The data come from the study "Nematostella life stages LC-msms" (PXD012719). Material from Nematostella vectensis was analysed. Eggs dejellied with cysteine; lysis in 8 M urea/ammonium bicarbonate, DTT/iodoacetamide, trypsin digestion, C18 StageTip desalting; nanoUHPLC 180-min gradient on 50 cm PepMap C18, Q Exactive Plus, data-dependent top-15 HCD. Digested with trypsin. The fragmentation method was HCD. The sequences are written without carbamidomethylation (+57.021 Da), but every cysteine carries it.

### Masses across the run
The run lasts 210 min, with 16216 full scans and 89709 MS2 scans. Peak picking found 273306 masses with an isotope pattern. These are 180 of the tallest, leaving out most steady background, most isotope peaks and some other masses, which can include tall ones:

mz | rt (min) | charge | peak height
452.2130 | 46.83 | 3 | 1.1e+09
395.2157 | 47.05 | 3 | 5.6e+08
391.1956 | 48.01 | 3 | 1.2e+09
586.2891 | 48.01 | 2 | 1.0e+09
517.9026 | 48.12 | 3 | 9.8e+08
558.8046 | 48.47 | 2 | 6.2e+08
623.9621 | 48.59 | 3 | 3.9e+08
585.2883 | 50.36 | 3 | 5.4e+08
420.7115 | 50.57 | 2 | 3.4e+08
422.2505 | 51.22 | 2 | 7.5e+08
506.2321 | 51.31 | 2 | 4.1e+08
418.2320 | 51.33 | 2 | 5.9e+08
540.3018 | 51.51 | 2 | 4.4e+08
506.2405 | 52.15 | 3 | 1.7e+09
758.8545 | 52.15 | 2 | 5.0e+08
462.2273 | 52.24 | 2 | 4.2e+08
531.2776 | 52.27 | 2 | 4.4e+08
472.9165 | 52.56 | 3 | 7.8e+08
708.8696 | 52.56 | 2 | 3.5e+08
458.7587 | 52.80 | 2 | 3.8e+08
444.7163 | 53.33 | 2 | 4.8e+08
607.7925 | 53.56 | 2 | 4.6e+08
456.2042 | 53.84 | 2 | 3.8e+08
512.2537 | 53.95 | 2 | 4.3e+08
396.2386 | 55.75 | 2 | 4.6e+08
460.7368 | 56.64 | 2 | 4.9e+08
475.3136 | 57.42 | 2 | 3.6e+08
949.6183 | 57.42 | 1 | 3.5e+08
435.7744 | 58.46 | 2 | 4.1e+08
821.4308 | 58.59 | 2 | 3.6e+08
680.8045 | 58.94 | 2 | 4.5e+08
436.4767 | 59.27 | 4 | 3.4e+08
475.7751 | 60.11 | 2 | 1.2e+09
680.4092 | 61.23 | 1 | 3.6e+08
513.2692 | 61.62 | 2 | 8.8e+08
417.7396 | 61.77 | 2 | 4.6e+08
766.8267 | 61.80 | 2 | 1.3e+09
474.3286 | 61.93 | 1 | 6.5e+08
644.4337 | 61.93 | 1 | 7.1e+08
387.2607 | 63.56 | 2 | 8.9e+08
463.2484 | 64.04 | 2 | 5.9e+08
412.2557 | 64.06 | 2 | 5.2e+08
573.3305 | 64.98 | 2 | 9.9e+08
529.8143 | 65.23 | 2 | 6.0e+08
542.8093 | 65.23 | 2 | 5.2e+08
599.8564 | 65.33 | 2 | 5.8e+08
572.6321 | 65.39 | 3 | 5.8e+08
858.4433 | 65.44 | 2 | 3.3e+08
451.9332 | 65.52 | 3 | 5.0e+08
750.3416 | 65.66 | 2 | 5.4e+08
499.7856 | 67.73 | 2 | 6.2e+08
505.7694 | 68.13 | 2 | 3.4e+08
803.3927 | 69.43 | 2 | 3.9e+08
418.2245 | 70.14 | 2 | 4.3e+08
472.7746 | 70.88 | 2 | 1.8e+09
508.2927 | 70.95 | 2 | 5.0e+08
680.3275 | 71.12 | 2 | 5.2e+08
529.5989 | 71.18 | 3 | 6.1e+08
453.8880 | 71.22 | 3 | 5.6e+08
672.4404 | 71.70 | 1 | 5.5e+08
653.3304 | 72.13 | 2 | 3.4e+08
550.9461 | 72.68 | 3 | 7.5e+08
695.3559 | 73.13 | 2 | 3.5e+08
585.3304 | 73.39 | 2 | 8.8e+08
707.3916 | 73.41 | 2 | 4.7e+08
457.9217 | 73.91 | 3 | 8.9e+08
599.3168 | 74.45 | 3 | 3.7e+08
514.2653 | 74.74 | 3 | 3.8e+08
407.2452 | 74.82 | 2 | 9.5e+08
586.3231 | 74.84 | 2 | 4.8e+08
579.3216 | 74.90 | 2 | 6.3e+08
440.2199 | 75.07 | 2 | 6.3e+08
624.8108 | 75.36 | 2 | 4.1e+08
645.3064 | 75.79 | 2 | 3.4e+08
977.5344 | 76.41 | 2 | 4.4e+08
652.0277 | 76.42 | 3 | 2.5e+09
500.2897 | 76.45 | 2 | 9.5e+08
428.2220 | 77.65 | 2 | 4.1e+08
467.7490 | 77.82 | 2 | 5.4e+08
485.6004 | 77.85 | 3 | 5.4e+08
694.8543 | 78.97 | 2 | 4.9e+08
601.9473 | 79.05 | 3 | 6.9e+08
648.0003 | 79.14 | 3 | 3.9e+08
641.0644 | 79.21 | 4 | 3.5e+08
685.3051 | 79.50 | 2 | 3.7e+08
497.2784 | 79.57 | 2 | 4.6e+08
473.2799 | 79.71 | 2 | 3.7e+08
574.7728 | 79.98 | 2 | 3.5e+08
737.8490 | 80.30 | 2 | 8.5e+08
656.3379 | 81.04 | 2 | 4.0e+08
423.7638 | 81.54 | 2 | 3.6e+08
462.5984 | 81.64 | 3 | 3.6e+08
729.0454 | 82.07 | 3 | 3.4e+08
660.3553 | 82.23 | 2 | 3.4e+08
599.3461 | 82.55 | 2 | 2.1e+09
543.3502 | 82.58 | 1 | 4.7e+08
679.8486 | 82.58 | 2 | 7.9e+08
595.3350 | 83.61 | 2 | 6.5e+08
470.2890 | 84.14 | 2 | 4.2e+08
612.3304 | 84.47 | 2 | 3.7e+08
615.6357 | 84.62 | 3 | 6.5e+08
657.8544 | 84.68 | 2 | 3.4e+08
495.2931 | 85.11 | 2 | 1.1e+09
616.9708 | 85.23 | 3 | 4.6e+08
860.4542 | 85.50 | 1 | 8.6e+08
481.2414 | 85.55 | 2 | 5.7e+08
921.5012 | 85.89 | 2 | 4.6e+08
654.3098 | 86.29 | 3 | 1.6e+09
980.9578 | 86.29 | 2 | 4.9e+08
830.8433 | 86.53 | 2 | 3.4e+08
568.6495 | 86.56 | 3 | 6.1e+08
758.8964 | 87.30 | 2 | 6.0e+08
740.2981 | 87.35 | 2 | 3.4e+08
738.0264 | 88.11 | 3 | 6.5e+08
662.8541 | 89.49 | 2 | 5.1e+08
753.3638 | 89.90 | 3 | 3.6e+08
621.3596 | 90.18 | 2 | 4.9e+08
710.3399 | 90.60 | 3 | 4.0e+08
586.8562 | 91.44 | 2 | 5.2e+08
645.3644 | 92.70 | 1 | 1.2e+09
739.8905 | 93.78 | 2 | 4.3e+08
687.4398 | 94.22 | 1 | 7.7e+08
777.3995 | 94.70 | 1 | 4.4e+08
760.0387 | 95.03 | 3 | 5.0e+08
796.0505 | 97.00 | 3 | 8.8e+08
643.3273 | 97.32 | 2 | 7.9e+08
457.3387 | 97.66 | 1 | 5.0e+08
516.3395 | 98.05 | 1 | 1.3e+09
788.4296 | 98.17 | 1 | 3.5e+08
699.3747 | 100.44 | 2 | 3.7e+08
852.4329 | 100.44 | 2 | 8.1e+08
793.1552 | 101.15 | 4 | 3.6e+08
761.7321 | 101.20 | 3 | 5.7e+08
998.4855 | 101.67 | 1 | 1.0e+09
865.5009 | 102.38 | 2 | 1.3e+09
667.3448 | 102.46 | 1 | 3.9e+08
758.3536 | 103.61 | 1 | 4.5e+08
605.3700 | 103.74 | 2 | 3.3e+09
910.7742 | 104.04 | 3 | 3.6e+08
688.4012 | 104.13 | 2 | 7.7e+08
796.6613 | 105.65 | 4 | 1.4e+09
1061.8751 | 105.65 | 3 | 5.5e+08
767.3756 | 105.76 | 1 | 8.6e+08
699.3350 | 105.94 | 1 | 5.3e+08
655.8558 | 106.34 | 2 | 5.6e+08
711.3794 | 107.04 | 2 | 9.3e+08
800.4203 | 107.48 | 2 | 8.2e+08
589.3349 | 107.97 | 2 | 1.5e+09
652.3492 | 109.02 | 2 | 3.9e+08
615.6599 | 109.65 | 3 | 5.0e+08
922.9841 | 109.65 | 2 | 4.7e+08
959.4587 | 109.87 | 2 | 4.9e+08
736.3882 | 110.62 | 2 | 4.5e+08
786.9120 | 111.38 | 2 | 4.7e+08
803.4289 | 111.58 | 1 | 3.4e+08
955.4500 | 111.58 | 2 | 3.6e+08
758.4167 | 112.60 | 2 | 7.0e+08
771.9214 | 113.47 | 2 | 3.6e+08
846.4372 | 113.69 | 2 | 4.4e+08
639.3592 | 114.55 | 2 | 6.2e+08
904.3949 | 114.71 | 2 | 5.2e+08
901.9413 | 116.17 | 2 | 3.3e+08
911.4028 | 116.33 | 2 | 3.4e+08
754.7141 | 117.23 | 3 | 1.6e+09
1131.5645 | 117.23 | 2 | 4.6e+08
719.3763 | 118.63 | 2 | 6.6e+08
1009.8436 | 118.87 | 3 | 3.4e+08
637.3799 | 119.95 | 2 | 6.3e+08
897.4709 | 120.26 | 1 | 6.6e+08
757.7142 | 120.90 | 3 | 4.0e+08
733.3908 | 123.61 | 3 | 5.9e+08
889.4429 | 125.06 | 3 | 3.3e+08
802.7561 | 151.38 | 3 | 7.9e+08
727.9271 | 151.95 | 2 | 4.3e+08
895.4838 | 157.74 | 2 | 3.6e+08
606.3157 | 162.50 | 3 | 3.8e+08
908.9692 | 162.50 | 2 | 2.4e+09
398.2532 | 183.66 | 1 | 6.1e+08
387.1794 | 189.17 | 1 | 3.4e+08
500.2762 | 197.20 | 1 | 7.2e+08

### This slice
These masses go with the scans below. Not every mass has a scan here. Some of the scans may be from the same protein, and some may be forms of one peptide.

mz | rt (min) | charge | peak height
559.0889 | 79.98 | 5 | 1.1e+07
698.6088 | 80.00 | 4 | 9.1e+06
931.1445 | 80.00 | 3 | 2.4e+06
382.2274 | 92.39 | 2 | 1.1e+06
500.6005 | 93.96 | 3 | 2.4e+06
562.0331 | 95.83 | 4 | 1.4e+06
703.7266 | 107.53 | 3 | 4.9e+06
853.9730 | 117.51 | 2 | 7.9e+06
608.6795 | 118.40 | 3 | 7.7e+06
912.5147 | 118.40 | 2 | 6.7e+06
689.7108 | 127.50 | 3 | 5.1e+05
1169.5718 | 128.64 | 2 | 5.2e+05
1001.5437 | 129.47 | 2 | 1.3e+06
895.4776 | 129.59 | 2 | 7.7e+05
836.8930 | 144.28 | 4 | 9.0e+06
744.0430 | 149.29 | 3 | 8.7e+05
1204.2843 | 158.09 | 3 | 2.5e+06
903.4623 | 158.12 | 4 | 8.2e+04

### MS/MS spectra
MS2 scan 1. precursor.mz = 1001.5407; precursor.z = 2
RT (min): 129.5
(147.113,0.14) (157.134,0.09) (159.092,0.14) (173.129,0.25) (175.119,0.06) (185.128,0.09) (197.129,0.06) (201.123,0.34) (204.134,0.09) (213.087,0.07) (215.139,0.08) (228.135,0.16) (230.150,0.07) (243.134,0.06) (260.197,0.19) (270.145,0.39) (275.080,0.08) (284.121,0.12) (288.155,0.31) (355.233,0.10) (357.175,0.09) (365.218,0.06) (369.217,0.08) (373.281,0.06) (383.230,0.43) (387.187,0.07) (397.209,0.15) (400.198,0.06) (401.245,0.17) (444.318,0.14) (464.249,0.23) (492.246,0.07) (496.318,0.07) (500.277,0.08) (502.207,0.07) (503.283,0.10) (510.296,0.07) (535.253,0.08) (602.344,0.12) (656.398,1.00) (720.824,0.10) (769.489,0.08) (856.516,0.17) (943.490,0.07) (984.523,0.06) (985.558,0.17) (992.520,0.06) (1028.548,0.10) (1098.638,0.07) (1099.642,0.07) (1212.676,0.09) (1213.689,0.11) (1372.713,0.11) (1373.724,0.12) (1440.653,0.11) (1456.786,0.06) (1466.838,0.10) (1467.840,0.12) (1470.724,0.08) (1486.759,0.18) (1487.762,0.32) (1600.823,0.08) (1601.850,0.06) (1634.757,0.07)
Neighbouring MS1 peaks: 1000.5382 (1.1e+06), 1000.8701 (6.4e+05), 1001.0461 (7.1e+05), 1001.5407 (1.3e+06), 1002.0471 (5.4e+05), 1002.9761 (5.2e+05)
Best match: SLSLINCNLESIPDAILK via the M+2 peak
Conf.: 75%
Lower-ranked matches: SLSLIN[+0.9840]CNLESIPDAILK via the M+1 peak, probability 20%
The 1 Da shift has two readings: isotope or deamidation.
Fragment annotation for the first candidate: y(6) at 656.398; b(4)-H2O at 383.230; b(3)-H2O at 270.145; b(2) at 201.123; y(13) 13C at 1487.762; b(3) at 288.155; a(2) at 173.129; y(2) at 260.197; y(13) at 1486.759; y(8) at 856.516; y(9) at 985.558; int IN at 228.135; int IPDA at 397.209; y(4) at 444.318; y(1) at 147.113; y(12) 13C at 1373.724; y(12) at 1372.713; y(11) 13C at 1213.689; int AI at 185.128; int NLE at 357.175; int AI-CO at 157.134; y(11) at 1212.676; int LE-CO at 215.139; int NC at 275.080; y(7) at 769.489; int INCN at 502.207; b(5)-H2O at 496.318; int PDAIL at 510.296; int PD at 213.087; y(10) 13C at 1099.642; y(10) at 1098.638; int LE at 243.134; y(3) at 373.281

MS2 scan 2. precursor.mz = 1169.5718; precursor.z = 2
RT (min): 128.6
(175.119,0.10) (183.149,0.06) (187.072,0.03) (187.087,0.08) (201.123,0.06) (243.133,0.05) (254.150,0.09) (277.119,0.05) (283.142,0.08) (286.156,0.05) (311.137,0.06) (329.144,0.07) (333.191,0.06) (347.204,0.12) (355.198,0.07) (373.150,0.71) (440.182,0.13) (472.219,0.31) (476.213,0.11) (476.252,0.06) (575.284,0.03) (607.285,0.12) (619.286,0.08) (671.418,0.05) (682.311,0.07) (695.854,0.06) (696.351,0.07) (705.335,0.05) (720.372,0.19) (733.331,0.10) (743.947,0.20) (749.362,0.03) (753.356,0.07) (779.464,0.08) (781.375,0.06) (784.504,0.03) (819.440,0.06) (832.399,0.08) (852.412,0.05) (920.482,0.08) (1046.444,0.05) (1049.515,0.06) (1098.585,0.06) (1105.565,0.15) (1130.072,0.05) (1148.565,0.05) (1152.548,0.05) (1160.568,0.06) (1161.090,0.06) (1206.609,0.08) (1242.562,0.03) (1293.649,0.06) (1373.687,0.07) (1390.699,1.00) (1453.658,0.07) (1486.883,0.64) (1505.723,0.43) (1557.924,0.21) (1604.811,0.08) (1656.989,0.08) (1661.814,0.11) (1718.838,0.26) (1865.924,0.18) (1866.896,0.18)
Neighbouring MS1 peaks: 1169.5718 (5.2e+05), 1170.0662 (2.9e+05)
Best match: DAWVFGGVDPSTGQTVLMETAR via the M+1 peak
Conf.: 90%
Lower-ranked matches: n/a
Fragment annotation: y(13) at 1390.699; b(3) at 373.150; y(14) at 1505.723; b(4) at 472.219; y(17) at 1718.838; y(6) at 720.372; y(18) at 1865.924; y(10) at 1105.565; y(3) at 347.204; y(5) at 607.285; y(16) at 1661.814; y(1) at 175.119; b(7) at 733.331; b(8) at 832.399; y(8) at 920.482; y(15) at 1604.811; y(11) at 1206.609; b(5) at 619.286; y(13)^2 13C at 696.351; int GGVD at 329.144; int TV at 201.123; y(4) at 476.252; y(13)^2 at 695.854; y(12) at 1293.649; y(7) at 819.440; a(7) at 705.335; int WV at 286.156; b(2) at 187.072

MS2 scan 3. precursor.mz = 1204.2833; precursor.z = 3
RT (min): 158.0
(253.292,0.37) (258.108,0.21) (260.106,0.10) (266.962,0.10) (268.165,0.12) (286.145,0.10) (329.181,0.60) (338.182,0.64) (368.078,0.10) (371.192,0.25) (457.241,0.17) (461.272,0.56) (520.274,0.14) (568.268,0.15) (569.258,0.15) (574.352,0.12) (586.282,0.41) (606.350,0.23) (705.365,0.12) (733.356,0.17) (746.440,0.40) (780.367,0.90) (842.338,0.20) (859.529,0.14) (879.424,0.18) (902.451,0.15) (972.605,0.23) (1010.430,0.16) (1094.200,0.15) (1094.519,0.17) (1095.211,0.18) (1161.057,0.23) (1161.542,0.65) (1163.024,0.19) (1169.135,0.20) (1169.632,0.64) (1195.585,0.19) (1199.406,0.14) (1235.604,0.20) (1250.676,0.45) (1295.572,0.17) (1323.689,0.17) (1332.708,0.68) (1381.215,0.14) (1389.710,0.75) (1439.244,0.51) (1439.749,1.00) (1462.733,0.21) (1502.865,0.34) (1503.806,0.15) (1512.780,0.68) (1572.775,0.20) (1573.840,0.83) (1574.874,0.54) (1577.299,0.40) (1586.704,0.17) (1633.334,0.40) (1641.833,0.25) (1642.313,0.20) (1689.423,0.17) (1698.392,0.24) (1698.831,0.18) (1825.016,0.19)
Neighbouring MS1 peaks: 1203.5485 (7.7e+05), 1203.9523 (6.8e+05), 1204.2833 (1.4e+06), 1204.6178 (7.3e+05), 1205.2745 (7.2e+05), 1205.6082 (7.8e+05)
Best match: SQIQEFVDYYGTAGVQHIALN[+0.9840]TSDIITAISNLK
Conf.: 65%
Lower-ranked matches: SQIQEFVDYYGTAGVQHIALNTSDIITAISNLK via the M+1 peak, probability 20%; anything else, probability 15%
The 1 Da shift has two readings: isotope or deamidation.
Fragment annotation for the first candidate: y(27)^2 at 1439.749; y(25)^2 at 1332.708; y(23)^2 at 1169.632; b(3) at 329.181; y(4) at 461.272; y(15) at 1574.874; b(5) at 586.282; y(7) at 746.440; y(30)-NH3^2 at 1633.334; y(30)^2 at 1641.833; int IQE at 371.192; y(31)^2 at 1698.392; y(9) at 972.605; y(17) at 1825.016; b(4) at 457.241; y(25)-H2O^2 at 1323.689; b(6) at 733.356; b(5)-NH3 at 569.258; b(5)-H2O at 568.268; y(14) at 1503.806; y(8) at 859.529; y(26)-H2O^2 at 1381.215; y(5) at 574.352

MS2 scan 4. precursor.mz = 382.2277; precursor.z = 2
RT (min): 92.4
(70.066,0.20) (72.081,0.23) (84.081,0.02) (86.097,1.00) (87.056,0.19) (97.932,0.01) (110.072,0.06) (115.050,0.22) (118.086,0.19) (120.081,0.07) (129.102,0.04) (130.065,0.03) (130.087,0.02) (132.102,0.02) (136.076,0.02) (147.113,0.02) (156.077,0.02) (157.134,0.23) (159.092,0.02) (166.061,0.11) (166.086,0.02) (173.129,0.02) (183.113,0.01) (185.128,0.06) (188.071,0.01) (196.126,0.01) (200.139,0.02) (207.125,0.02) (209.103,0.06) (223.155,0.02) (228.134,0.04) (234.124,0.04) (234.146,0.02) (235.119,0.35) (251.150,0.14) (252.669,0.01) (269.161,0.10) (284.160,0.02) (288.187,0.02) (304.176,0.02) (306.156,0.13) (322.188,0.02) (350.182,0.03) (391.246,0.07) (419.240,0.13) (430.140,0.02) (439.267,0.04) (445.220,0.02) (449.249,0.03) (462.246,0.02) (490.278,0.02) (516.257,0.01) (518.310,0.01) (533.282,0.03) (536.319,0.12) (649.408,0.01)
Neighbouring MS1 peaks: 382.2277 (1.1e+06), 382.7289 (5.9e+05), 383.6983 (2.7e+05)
Best match: none found

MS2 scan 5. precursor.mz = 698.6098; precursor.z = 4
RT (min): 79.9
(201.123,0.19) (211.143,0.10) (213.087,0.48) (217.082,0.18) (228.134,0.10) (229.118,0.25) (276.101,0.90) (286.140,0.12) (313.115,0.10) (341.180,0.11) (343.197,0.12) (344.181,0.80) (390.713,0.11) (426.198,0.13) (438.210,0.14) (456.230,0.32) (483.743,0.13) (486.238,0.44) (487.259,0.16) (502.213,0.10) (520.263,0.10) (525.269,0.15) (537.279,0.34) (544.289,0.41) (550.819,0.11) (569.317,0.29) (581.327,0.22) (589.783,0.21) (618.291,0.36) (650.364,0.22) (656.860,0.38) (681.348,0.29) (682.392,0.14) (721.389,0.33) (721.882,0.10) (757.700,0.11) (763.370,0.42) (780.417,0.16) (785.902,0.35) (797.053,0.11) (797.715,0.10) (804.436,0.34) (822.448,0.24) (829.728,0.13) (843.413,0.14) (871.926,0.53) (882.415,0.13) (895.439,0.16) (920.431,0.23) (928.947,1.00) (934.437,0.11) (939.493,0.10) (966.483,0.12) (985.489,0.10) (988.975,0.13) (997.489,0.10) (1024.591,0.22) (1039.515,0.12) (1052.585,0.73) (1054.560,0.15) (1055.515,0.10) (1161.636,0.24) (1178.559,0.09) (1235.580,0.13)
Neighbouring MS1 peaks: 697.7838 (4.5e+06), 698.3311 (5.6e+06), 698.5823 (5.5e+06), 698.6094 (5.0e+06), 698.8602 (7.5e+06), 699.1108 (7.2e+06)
Best match: SVHNVIATINGDEEPDRYVILGSHR
Conf.: 99%
Lower-ranked matches: n/a
Fragment annotation: y(16)^2 at 928.947; y(15)^2 at 871.926; y(11)^2 at 656.860; y(13)^2 at 785.902; b(5) at 537.279; b(8)-H2O at 804.436; b(7) at 721.389; y(4) at 456.230; y(5) at 569.317; b(8) at 822.448; y(16)-NH3^2 at 920.431; b(6) at 650.364; y(14)^2 at 843.413; y(6) at 682.392; b(4) at 438.210; y(9)^2 at 550.819; y(17)^2 at 985.489; y(6)^3 at 228.134; b(19)^2 at 1055.515

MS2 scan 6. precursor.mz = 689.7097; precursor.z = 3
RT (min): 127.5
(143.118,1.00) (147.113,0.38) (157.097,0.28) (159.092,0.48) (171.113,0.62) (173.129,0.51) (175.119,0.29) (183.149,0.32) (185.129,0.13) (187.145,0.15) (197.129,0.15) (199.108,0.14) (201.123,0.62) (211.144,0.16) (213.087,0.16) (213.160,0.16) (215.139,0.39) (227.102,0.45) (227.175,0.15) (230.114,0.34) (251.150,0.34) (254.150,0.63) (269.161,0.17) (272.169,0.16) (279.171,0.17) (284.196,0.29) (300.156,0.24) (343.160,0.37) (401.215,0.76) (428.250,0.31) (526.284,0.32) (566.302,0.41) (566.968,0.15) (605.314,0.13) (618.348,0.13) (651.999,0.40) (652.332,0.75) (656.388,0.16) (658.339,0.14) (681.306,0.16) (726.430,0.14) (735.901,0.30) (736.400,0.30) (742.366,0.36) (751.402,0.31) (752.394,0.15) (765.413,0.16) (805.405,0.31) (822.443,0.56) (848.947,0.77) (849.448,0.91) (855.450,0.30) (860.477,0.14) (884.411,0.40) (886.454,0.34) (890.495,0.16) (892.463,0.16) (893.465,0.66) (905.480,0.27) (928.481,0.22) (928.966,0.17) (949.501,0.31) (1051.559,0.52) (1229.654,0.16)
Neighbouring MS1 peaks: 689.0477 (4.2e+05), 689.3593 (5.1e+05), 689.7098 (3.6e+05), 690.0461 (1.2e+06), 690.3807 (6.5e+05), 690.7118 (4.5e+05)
Best match: GILSPELQNFLLHDLTEK
Conf.: 99%
Lower-ranked matches: n/a
Fragment annotation: a(2) at 143.118; y(14)^2 13C at 849.448; y(14)^2 at 848.947; b(2) at 171.113; y(1) at 147.113; y(6) at 742.366; y(12)^2 13C at 736.400; y(12)^2 at 735.901; y(7) at 855.450; b(3) at 284.196; y(15)^2 at 892.463; y(10) at 1229.654; y(5) at 605.314

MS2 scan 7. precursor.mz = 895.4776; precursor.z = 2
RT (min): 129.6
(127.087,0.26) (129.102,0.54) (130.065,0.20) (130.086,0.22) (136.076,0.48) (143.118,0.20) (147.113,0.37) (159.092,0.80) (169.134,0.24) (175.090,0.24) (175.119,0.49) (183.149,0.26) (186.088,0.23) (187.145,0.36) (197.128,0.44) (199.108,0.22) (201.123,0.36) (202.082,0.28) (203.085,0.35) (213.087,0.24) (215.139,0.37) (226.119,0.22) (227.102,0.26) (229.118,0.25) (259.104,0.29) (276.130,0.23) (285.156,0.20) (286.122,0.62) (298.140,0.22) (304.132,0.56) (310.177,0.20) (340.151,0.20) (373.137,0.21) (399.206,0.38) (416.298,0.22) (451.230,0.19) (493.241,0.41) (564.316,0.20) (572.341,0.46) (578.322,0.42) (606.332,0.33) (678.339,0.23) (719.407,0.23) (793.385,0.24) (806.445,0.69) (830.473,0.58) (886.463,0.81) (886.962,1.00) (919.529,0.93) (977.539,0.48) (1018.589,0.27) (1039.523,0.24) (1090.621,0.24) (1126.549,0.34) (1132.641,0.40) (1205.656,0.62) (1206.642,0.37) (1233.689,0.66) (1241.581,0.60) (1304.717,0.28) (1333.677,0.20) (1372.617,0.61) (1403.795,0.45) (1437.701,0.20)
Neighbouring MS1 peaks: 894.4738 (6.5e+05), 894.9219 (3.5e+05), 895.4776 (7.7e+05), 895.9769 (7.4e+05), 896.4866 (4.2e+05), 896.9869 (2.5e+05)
Best match: QEDLVDLFGELDKIR
Conf.: 90%
Lower-ranked matches: n/a
Fragment annotation: prec-NH3^2 at 886.962; prec-H2O^2 at 886.463; y(10) at 1205.656; y(7) at 830.473; y(1) at 175.119; y(8) at 977.539; y(11) at 1304.717; y(9) at 1090.621; y(3) at 416.298; b(3) at 373.137

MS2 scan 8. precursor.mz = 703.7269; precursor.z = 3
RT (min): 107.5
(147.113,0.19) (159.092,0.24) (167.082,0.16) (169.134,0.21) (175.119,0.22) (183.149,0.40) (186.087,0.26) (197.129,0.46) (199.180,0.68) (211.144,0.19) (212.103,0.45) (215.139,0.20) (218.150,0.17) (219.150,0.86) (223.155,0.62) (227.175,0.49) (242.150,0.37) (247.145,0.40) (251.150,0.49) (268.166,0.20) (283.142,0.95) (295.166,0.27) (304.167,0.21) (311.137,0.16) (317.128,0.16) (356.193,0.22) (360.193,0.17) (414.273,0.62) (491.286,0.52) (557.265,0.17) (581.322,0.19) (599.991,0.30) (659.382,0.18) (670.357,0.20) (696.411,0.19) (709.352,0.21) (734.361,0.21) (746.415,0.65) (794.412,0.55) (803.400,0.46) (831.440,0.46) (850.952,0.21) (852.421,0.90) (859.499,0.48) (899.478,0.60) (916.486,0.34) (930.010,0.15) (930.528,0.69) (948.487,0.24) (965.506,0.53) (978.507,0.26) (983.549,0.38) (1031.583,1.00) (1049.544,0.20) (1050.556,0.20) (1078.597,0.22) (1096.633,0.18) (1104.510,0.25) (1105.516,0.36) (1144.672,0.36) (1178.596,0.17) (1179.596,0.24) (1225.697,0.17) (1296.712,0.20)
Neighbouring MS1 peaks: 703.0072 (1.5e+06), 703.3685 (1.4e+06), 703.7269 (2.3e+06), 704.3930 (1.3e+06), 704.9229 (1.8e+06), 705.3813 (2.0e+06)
Best match: HIALNTSDIITAISNLKER
Conf.: 99%
Lower-ranked matches: n/a
Fragment annotation: y(9) at 1031.583; b(8) at 852.421; y(8) at 930.528; y(6) at 746.415; a(2) at 223.155; b(9) at 965.506; b(2) at 251.150; y(7) at 859.499; y(10) at 1144.672; b(9)-NH3 at 948.487; y(1) at 175.119; b(10) at 1078.597; b(11)-H2O^2 at 581.322; y(5) at 659.382; b(7)-H2O^2 at 360.193; y(17)^2 at 930.010

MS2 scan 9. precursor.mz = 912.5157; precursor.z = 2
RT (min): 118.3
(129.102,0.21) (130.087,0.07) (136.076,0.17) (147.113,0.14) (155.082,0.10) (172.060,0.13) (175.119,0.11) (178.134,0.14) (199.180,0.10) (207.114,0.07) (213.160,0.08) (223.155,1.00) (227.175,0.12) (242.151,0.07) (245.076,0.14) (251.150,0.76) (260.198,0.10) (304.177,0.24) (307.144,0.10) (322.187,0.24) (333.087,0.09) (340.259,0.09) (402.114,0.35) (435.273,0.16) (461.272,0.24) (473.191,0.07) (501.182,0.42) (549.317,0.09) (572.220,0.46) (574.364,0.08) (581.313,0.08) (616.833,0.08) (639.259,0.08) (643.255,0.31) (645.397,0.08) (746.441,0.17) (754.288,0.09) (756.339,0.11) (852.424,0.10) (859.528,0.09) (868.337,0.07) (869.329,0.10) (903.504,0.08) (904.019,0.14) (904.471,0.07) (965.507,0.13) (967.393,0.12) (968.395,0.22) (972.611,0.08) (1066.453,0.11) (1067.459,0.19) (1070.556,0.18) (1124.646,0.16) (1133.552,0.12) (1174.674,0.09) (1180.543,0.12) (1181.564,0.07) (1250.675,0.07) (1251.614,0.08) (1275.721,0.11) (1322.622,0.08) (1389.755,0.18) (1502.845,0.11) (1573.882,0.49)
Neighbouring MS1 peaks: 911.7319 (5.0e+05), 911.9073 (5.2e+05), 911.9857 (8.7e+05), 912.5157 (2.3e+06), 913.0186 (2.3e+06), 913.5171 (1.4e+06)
Against scan 8, the neutral mass is about 285.14 Da lighter. The peaks in common include that scan's b(2), b(8) and b(9). Shifted by that mass: scan 8's y(6) to 461.272 (y(4) here), y(7) to 574.364 (y(5) here), y(8) to 645.397 (y(6) here), y(9) to 746.441 (y(7) here), y(10) to 859.528 (y(8) here).
Best match: HIALNTSDIITAISNLK
Conf.: 99%
Lower-ranked matches: n/a
Fragment annotation: a(2) at 223.155; b(2) at 251.150; y(15) at 1573.882; b(3)-H2O at 304.177; b(3) at 322.187; y(4) at 461.272; y(1)-H2O at 129.102; y(13) at 1389.755; y(7) at 746.441; b(4) at 435.273; y(1) at 147.113; b(9) at 965.507; int II at 227.175; y(12) at 1275.721; y(14) at 1502.845; b(8) at 852.424; int II-CO at 199.180; y(2) at 260.198; y(11) at 1174.674; b(5) at 549.317; y(8) at 859.528; y(9) at 972.611; b(12)-H2O^2 at 616.833; y(6) at 645.397; prec-H2O^2 at 903.504; b(11)-H2O^2 at 581.313; y(5) at 574.364; y(1)-NH3 at 130.087; b(12) at 1250.675

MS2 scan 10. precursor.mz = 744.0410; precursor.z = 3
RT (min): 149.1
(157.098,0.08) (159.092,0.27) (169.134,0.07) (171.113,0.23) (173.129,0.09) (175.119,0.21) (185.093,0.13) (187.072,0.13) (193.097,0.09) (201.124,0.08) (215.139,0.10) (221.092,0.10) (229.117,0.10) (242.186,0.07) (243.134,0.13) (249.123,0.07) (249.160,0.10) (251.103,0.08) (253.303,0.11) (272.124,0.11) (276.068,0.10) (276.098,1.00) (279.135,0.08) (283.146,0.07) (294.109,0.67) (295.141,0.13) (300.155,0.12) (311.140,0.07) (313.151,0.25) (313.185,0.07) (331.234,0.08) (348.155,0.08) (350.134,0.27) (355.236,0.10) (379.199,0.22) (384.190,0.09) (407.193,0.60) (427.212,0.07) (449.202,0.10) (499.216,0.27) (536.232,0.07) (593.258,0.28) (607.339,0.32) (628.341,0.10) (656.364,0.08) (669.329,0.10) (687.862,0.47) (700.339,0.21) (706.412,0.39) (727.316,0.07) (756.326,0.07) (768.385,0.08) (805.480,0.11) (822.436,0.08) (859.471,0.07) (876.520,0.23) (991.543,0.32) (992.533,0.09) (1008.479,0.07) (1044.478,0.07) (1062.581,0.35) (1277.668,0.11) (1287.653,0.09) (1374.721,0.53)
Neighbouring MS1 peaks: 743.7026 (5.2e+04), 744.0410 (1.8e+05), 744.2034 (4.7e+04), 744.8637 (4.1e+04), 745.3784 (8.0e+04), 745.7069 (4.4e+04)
Best match: not identified

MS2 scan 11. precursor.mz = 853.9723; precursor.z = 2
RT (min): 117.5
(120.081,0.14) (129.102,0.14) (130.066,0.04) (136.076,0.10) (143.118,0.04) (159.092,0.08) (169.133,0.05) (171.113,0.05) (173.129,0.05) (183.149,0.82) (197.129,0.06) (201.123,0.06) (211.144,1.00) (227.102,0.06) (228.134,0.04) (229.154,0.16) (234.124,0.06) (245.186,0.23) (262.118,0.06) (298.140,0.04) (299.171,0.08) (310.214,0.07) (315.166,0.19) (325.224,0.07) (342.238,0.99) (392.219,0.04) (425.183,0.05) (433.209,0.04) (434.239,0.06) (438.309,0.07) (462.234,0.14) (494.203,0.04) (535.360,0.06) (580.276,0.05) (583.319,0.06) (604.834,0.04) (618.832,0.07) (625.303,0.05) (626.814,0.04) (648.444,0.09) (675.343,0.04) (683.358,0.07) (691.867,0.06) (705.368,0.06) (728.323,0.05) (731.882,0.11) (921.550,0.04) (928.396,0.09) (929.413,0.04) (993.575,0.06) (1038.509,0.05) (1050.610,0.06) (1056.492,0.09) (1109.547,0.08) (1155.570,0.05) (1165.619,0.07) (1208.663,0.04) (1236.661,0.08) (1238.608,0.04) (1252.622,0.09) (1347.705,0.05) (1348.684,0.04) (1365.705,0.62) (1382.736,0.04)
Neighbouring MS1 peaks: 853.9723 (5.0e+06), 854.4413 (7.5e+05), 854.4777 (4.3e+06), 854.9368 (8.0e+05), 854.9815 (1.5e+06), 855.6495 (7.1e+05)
Best match: IPVKPISWEDAEPLL
Conf.: 99%
Lower-ranked matches: n/a
Fragment annotation: b(2) at 211.144; y(3) at 342.238; a(2) at 183.149; b(12) at 1365.705; y(2) at 245.186; b(13)^2 at 731.882; b(6) at 648.444; imm W at 159.092; b(11) at 1236.661; b(10) at 1165.619; int PVK at 325.224; b(3) at 310.214; b(4) at 438.309; b(11)^2 at 618.832; b(12)^2 at 683.358; b(10)^2 at 583.319; int IS at 201.123; int EP at 227.102; int PV at 197.129; b(5) at 535.360; int IS-CO at 173.129; int PV-CO at 169.133; int PISWED at 728.323; b(12)-H2O at 1347.705; int AEP at 298.140; b(8) at 921.550; a(11) at 1208.663; b(12)-NH3 at 1348.684

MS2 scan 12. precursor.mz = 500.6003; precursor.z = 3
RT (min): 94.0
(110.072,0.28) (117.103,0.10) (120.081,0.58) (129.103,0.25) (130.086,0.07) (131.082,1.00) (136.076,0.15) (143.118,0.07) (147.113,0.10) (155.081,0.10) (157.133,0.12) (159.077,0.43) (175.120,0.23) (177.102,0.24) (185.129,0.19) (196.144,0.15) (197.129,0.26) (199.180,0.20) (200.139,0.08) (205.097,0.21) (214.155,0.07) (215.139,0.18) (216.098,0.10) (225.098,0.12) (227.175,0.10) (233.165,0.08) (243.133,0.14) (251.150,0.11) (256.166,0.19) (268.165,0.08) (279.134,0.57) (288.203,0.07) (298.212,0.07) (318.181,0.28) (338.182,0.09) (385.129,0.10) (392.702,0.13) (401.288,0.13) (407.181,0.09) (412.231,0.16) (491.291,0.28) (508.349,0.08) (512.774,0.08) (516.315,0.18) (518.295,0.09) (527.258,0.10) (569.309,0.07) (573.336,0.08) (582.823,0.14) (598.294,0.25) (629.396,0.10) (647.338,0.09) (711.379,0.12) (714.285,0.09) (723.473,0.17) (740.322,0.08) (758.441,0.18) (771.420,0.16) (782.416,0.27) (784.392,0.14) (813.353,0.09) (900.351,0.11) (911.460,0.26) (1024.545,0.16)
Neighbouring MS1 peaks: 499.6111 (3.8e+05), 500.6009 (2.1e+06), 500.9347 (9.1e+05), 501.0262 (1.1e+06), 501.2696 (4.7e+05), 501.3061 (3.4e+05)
Best match: SAGFLLEALADHQK
Conf.: 99%
Lower-ranked matches: n/a
Fragment annotation: a(2) at 131.082; imm F at 120.081; b(2) at 159.077; int GFL at 318.181; imm H at 110.072; y(7) at 782.416; y(8) at 911.460; y(1)-H2O at 129.103; y(5) at 598.294; int ALA at 256.166; y(9) at 1024.545; y(3) at 412.231; y(6) at 711.379; y(4) at 527.258; y(1) at 147.113; b(3) at 216.098; y(9)^2 at 512.774; y(1)-NH3 at 130.086

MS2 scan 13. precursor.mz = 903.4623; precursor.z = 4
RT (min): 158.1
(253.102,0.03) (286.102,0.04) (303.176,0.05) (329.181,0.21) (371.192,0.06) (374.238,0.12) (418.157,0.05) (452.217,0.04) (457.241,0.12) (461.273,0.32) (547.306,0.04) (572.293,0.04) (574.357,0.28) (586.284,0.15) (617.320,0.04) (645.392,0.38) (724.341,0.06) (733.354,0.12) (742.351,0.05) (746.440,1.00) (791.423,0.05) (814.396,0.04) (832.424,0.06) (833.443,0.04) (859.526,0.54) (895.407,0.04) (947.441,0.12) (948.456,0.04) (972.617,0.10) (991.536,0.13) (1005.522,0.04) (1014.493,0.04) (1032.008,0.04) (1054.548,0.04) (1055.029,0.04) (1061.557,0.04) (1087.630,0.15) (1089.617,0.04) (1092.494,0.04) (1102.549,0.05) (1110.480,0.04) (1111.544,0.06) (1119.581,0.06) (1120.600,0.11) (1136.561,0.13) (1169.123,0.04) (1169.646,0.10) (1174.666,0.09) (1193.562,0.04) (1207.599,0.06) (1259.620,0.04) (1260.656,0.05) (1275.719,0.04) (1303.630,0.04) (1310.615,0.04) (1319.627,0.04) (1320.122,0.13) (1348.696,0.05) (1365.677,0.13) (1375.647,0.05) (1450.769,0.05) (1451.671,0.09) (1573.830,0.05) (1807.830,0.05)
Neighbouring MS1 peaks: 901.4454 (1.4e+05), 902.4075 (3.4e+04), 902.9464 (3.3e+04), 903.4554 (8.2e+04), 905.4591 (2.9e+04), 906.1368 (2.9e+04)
Relative to scan 9, the neutral mass is about 1786.80 Da heavier. The peaks in common include scan 9's y(4), y(5), y(6), y(7), y(8), y(9), y(11) and y(12).
Best match: SQIQEFVDYYGTAGVQ[+0.9840]HIALNTSDIITAISNLK
Conf.: 65%
Lower-ranked matches: SQIQEFVDYYGTAGVQHIALN[+0.9840]TSDIITAISNLK, probability 15%; anything else, probability 20%
Localization is not certain.
Fragment annotation for the first candidate: y(7) at 746.440; y(8) at 859.526; y(6) at 645.392; y(4) at 461.273; y(5) at 574.357; b(3) at 329.181; b(5) at 586.284; y(10) at 1087.630; b(24)^2 at 1320.122; y(3) at 374.238; b(4) at 457.241; b(8) at 947.441; b(6) at 733.354; y(9) at 972.617; y(23)^2 at 1169.646; y(11) at 1174.666; int IQE at 371.192; b(7) at 832.424; b(20)^2 at 1111.544; b(20)-H2O^2 at 1102.549; int NTSD at 418.157; b(7)-H2O at 814.396; y(12) at 1275.719; b(9)-H2O at 1092.494

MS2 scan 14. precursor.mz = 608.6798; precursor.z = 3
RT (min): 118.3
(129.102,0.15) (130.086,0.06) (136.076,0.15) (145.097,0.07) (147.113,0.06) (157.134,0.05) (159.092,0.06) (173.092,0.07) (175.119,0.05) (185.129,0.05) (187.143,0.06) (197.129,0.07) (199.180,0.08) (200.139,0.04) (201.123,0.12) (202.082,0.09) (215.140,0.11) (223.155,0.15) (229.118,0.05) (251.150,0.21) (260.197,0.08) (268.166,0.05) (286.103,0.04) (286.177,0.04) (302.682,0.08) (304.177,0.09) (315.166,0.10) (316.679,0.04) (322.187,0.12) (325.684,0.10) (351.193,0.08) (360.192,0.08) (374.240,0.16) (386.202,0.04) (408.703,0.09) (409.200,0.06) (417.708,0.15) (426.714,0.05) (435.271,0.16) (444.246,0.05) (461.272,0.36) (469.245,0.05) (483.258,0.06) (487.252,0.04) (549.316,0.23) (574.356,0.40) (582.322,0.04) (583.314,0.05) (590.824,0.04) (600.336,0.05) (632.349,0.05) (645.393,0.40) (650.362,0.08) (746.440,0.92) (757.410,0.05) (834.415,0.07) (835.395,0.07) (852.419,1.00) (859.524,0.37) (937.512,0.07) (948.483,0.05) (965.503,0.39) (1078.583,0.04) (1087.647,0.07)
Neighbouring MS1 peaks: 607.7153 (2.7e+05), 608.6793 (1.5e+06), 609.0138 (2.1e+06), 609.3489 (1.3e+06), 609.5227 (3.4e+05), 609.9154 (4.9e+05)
The same neutral mass as scan 9, in a different charge state and at about the same time. Recurring here: scan 9's b(9), y(1), y(2), y(4), y(5), y(6), y(7) and y(8).
Best match: HIALNTSDIITAISNLK
Conf.: 99%
Lower-ranked matches: n/a
Fragment annotation: b(8) at 852.419; y(7) at 746.440; y(6) at 645.393; y(5) at 574.356; b(9) at 965.503; y(8) at 859.524; y(4) at 461.272; b(5) at 549.316; b(2) at 251.150; b(4) at 435.271; y(3) at 374.240; y(1)-H2O at 129.102; b(8)-H2O^2 at 417.708; a(2) at 223.155; b(3) at 322.187; int IS at 201.123; int IT at 215.140; int ISN at 315.166; b(6)^2 at 325.684; int SN at 202.082; b(3)-H2O at 304.177; y(2) at 260.197; b(7)-H2O^2 at 360.192; b(6) at 650.362; int IT-H2O at 197.129; int TA at 173.092; int TA-CO at 145.097; b(8)-H2O at 834.415; a(9) at 937.512; b(8)-NH3 at 835.395; int IT-CO at 187.143; y(1)-NH3 at 130.086; b(9)^2 at 483.258; y(1) at 147.113; int ITA-H2O at 268.166; y(4)-NH3 at 444.246; b(6)-H2O at 632.349; int DI at 229.118; int IA-CO at 157.134; b(8)^2 at 426.714; int IA at 185.129; b(9)-NH3 at 948.483; b(6)-H2O^2 at 316.679; int ITA at 286.177; b(10) at 1078.583; int AISN at 386.202

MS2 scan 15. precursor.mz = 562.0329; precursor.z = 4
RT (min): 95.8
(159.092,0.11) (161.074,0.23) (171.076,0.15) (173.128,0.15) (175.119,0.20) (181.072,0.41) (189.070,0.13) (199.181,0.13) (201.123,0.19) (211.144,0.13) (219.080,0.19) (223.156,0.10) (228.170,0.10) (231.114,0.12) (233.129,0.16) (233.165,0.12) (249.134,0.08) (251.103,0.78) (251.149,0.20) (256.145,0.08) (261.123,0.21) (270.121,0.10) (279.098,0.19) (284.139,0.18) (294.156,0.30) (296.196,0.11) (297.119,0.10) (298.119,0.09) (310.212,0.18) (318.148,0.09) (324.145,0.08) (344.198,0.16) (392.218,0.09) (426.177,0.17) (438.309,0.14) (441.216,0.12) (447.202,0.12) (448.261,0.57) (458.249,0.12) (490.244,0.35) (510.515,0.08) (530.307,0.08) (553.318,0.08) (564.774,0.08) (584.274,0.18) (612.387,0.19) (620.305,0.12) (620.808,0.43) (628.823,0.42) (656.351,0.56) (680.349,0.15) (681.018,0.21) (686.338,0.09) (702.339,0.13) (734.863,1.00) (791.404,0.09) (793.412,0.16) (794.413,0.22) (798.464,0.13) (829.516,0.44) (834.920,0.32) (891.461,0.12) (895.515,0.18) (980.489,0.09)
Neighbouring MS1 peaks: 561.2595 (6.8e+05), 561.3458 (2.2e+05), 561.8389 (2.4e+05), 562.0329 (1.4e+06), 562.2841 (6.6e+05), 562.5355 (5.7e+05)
Best match: GMQFLSIPDKYYDNLRER
Conf.: 99%
Lower-ranked matches: n/a
Fragment annotation: y(11)^2 at 734.863; y(9)^2 at 628.823; y(11)^3 at 490.244; y(13)^2 at 834.920; a(2) at 161.074; y(1) at 175.119; y(5)^2 at 344.198; b(2) at 189.070; y(14)^2 at 891.461; y(9)-NH3^2 at 620.305; y(10)^2 at 686.338; y(12)^2 at 791.404; y(8)^2 at 564.774

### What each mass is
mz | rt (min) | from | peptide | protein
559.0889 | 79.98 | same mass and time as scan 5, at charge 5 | SVHNVIATINGDEEPDRYVILGSHR | Aminopeptidase NAALADL1 (A7RZU1)
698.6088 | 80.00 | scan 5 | SVHNVIATINGDEEPDRYVILGSHR | Aminopeptidase NAALADL1 (A7RZU1)
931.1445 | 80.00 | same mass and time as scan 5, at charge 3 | SVHNVIATINGDEEPDRYVILGSHR | Aminopeptidase NAALADL1 (A7RZU1)
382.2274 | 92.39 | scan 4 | not assigned | -
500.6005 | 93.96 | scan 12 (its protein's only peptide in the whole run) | SAGFLLEALADHQK | Steroid 5-alpha reductase C-terminal domain-containing protein (A7RVP1) (rests on one peptide)
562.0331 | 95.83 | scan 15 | GMQFLSIPDKYYDNLRER | HNF-HNF class homeobox protein (Q0ZRG4)
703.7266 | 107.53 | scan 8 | HIALNTSDIITAISNLKER | HNF-HNF class homeobox protein (Q0ZRG4)
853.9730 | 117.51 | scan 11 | IPVKPISWEDAEPLL | Aminopeptidase NAALADL1 (A7RZU1)
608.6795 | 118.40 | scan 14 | HIALNTSDIITAISNLK | HNF-HNF class homeobox protein (Q0ZRG4)
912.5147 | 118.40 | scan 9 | HIALNTSDIITAISNLK | HNF-HNF class homeobox protein (Q0ZRG4)
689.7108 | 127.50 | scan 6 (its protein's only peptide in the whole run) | GILSPELQNFLLHDLTEK | Anaphase-promoting complex subunit 4 (A7SU03) (rests on one peptide)
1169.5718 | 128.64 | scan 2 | DAWVFGGVDPSTGQTVLMETAR via the M+1 peak | Aminopeptidase NAALADL1 (A7RZU1)
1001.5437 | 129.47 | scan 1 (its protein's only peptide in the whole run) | SLSLINCNLESIPDAILK via the M+2 peak (uncertain) | LRRC8 pannexin-like TM region domain-containing protein (A7SYJ2) (rests on one peptide)
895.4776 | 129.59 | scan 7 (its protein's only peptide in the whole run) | QEDLVDLFGELDKIR | Polyamine-modulated factor 1 (A7RSE0) (rests on one peptide)
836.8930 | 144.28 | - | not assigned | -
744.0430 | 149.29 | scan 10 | not assigned | -
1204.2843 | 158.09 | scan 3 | SQIQEFVDYYGTAGVQHIALN[+0.9840]TSDIITAISNLK (uncertain) | HNF-HNF class homeobox protein (Q0ZRG4), if the peptide is right
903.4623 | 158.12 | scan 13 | SQIQEFVDYYGTAGVQ[+0.9840]HIALNTSDIITAISNLK (site uncertain) | HNF-HNF class homeobox protein (Q0ZRG4)

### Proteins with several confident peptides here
- Scans 2, 5 and 11: 3 peptides of Aminopeptidase NAALADL1 (NEMVEDRAFT_v1g99196, A7RZU1). These scans cover residues 209-223 and 272-318 of its 663 residues.
- Scans 8, 9, 13, 14 and 15: 4 peptides of HNF-HNF class homeobox protein (Q0ZRG4). These scans cover residues 742-794 of its 873 residues. Scan 3 may belong here too.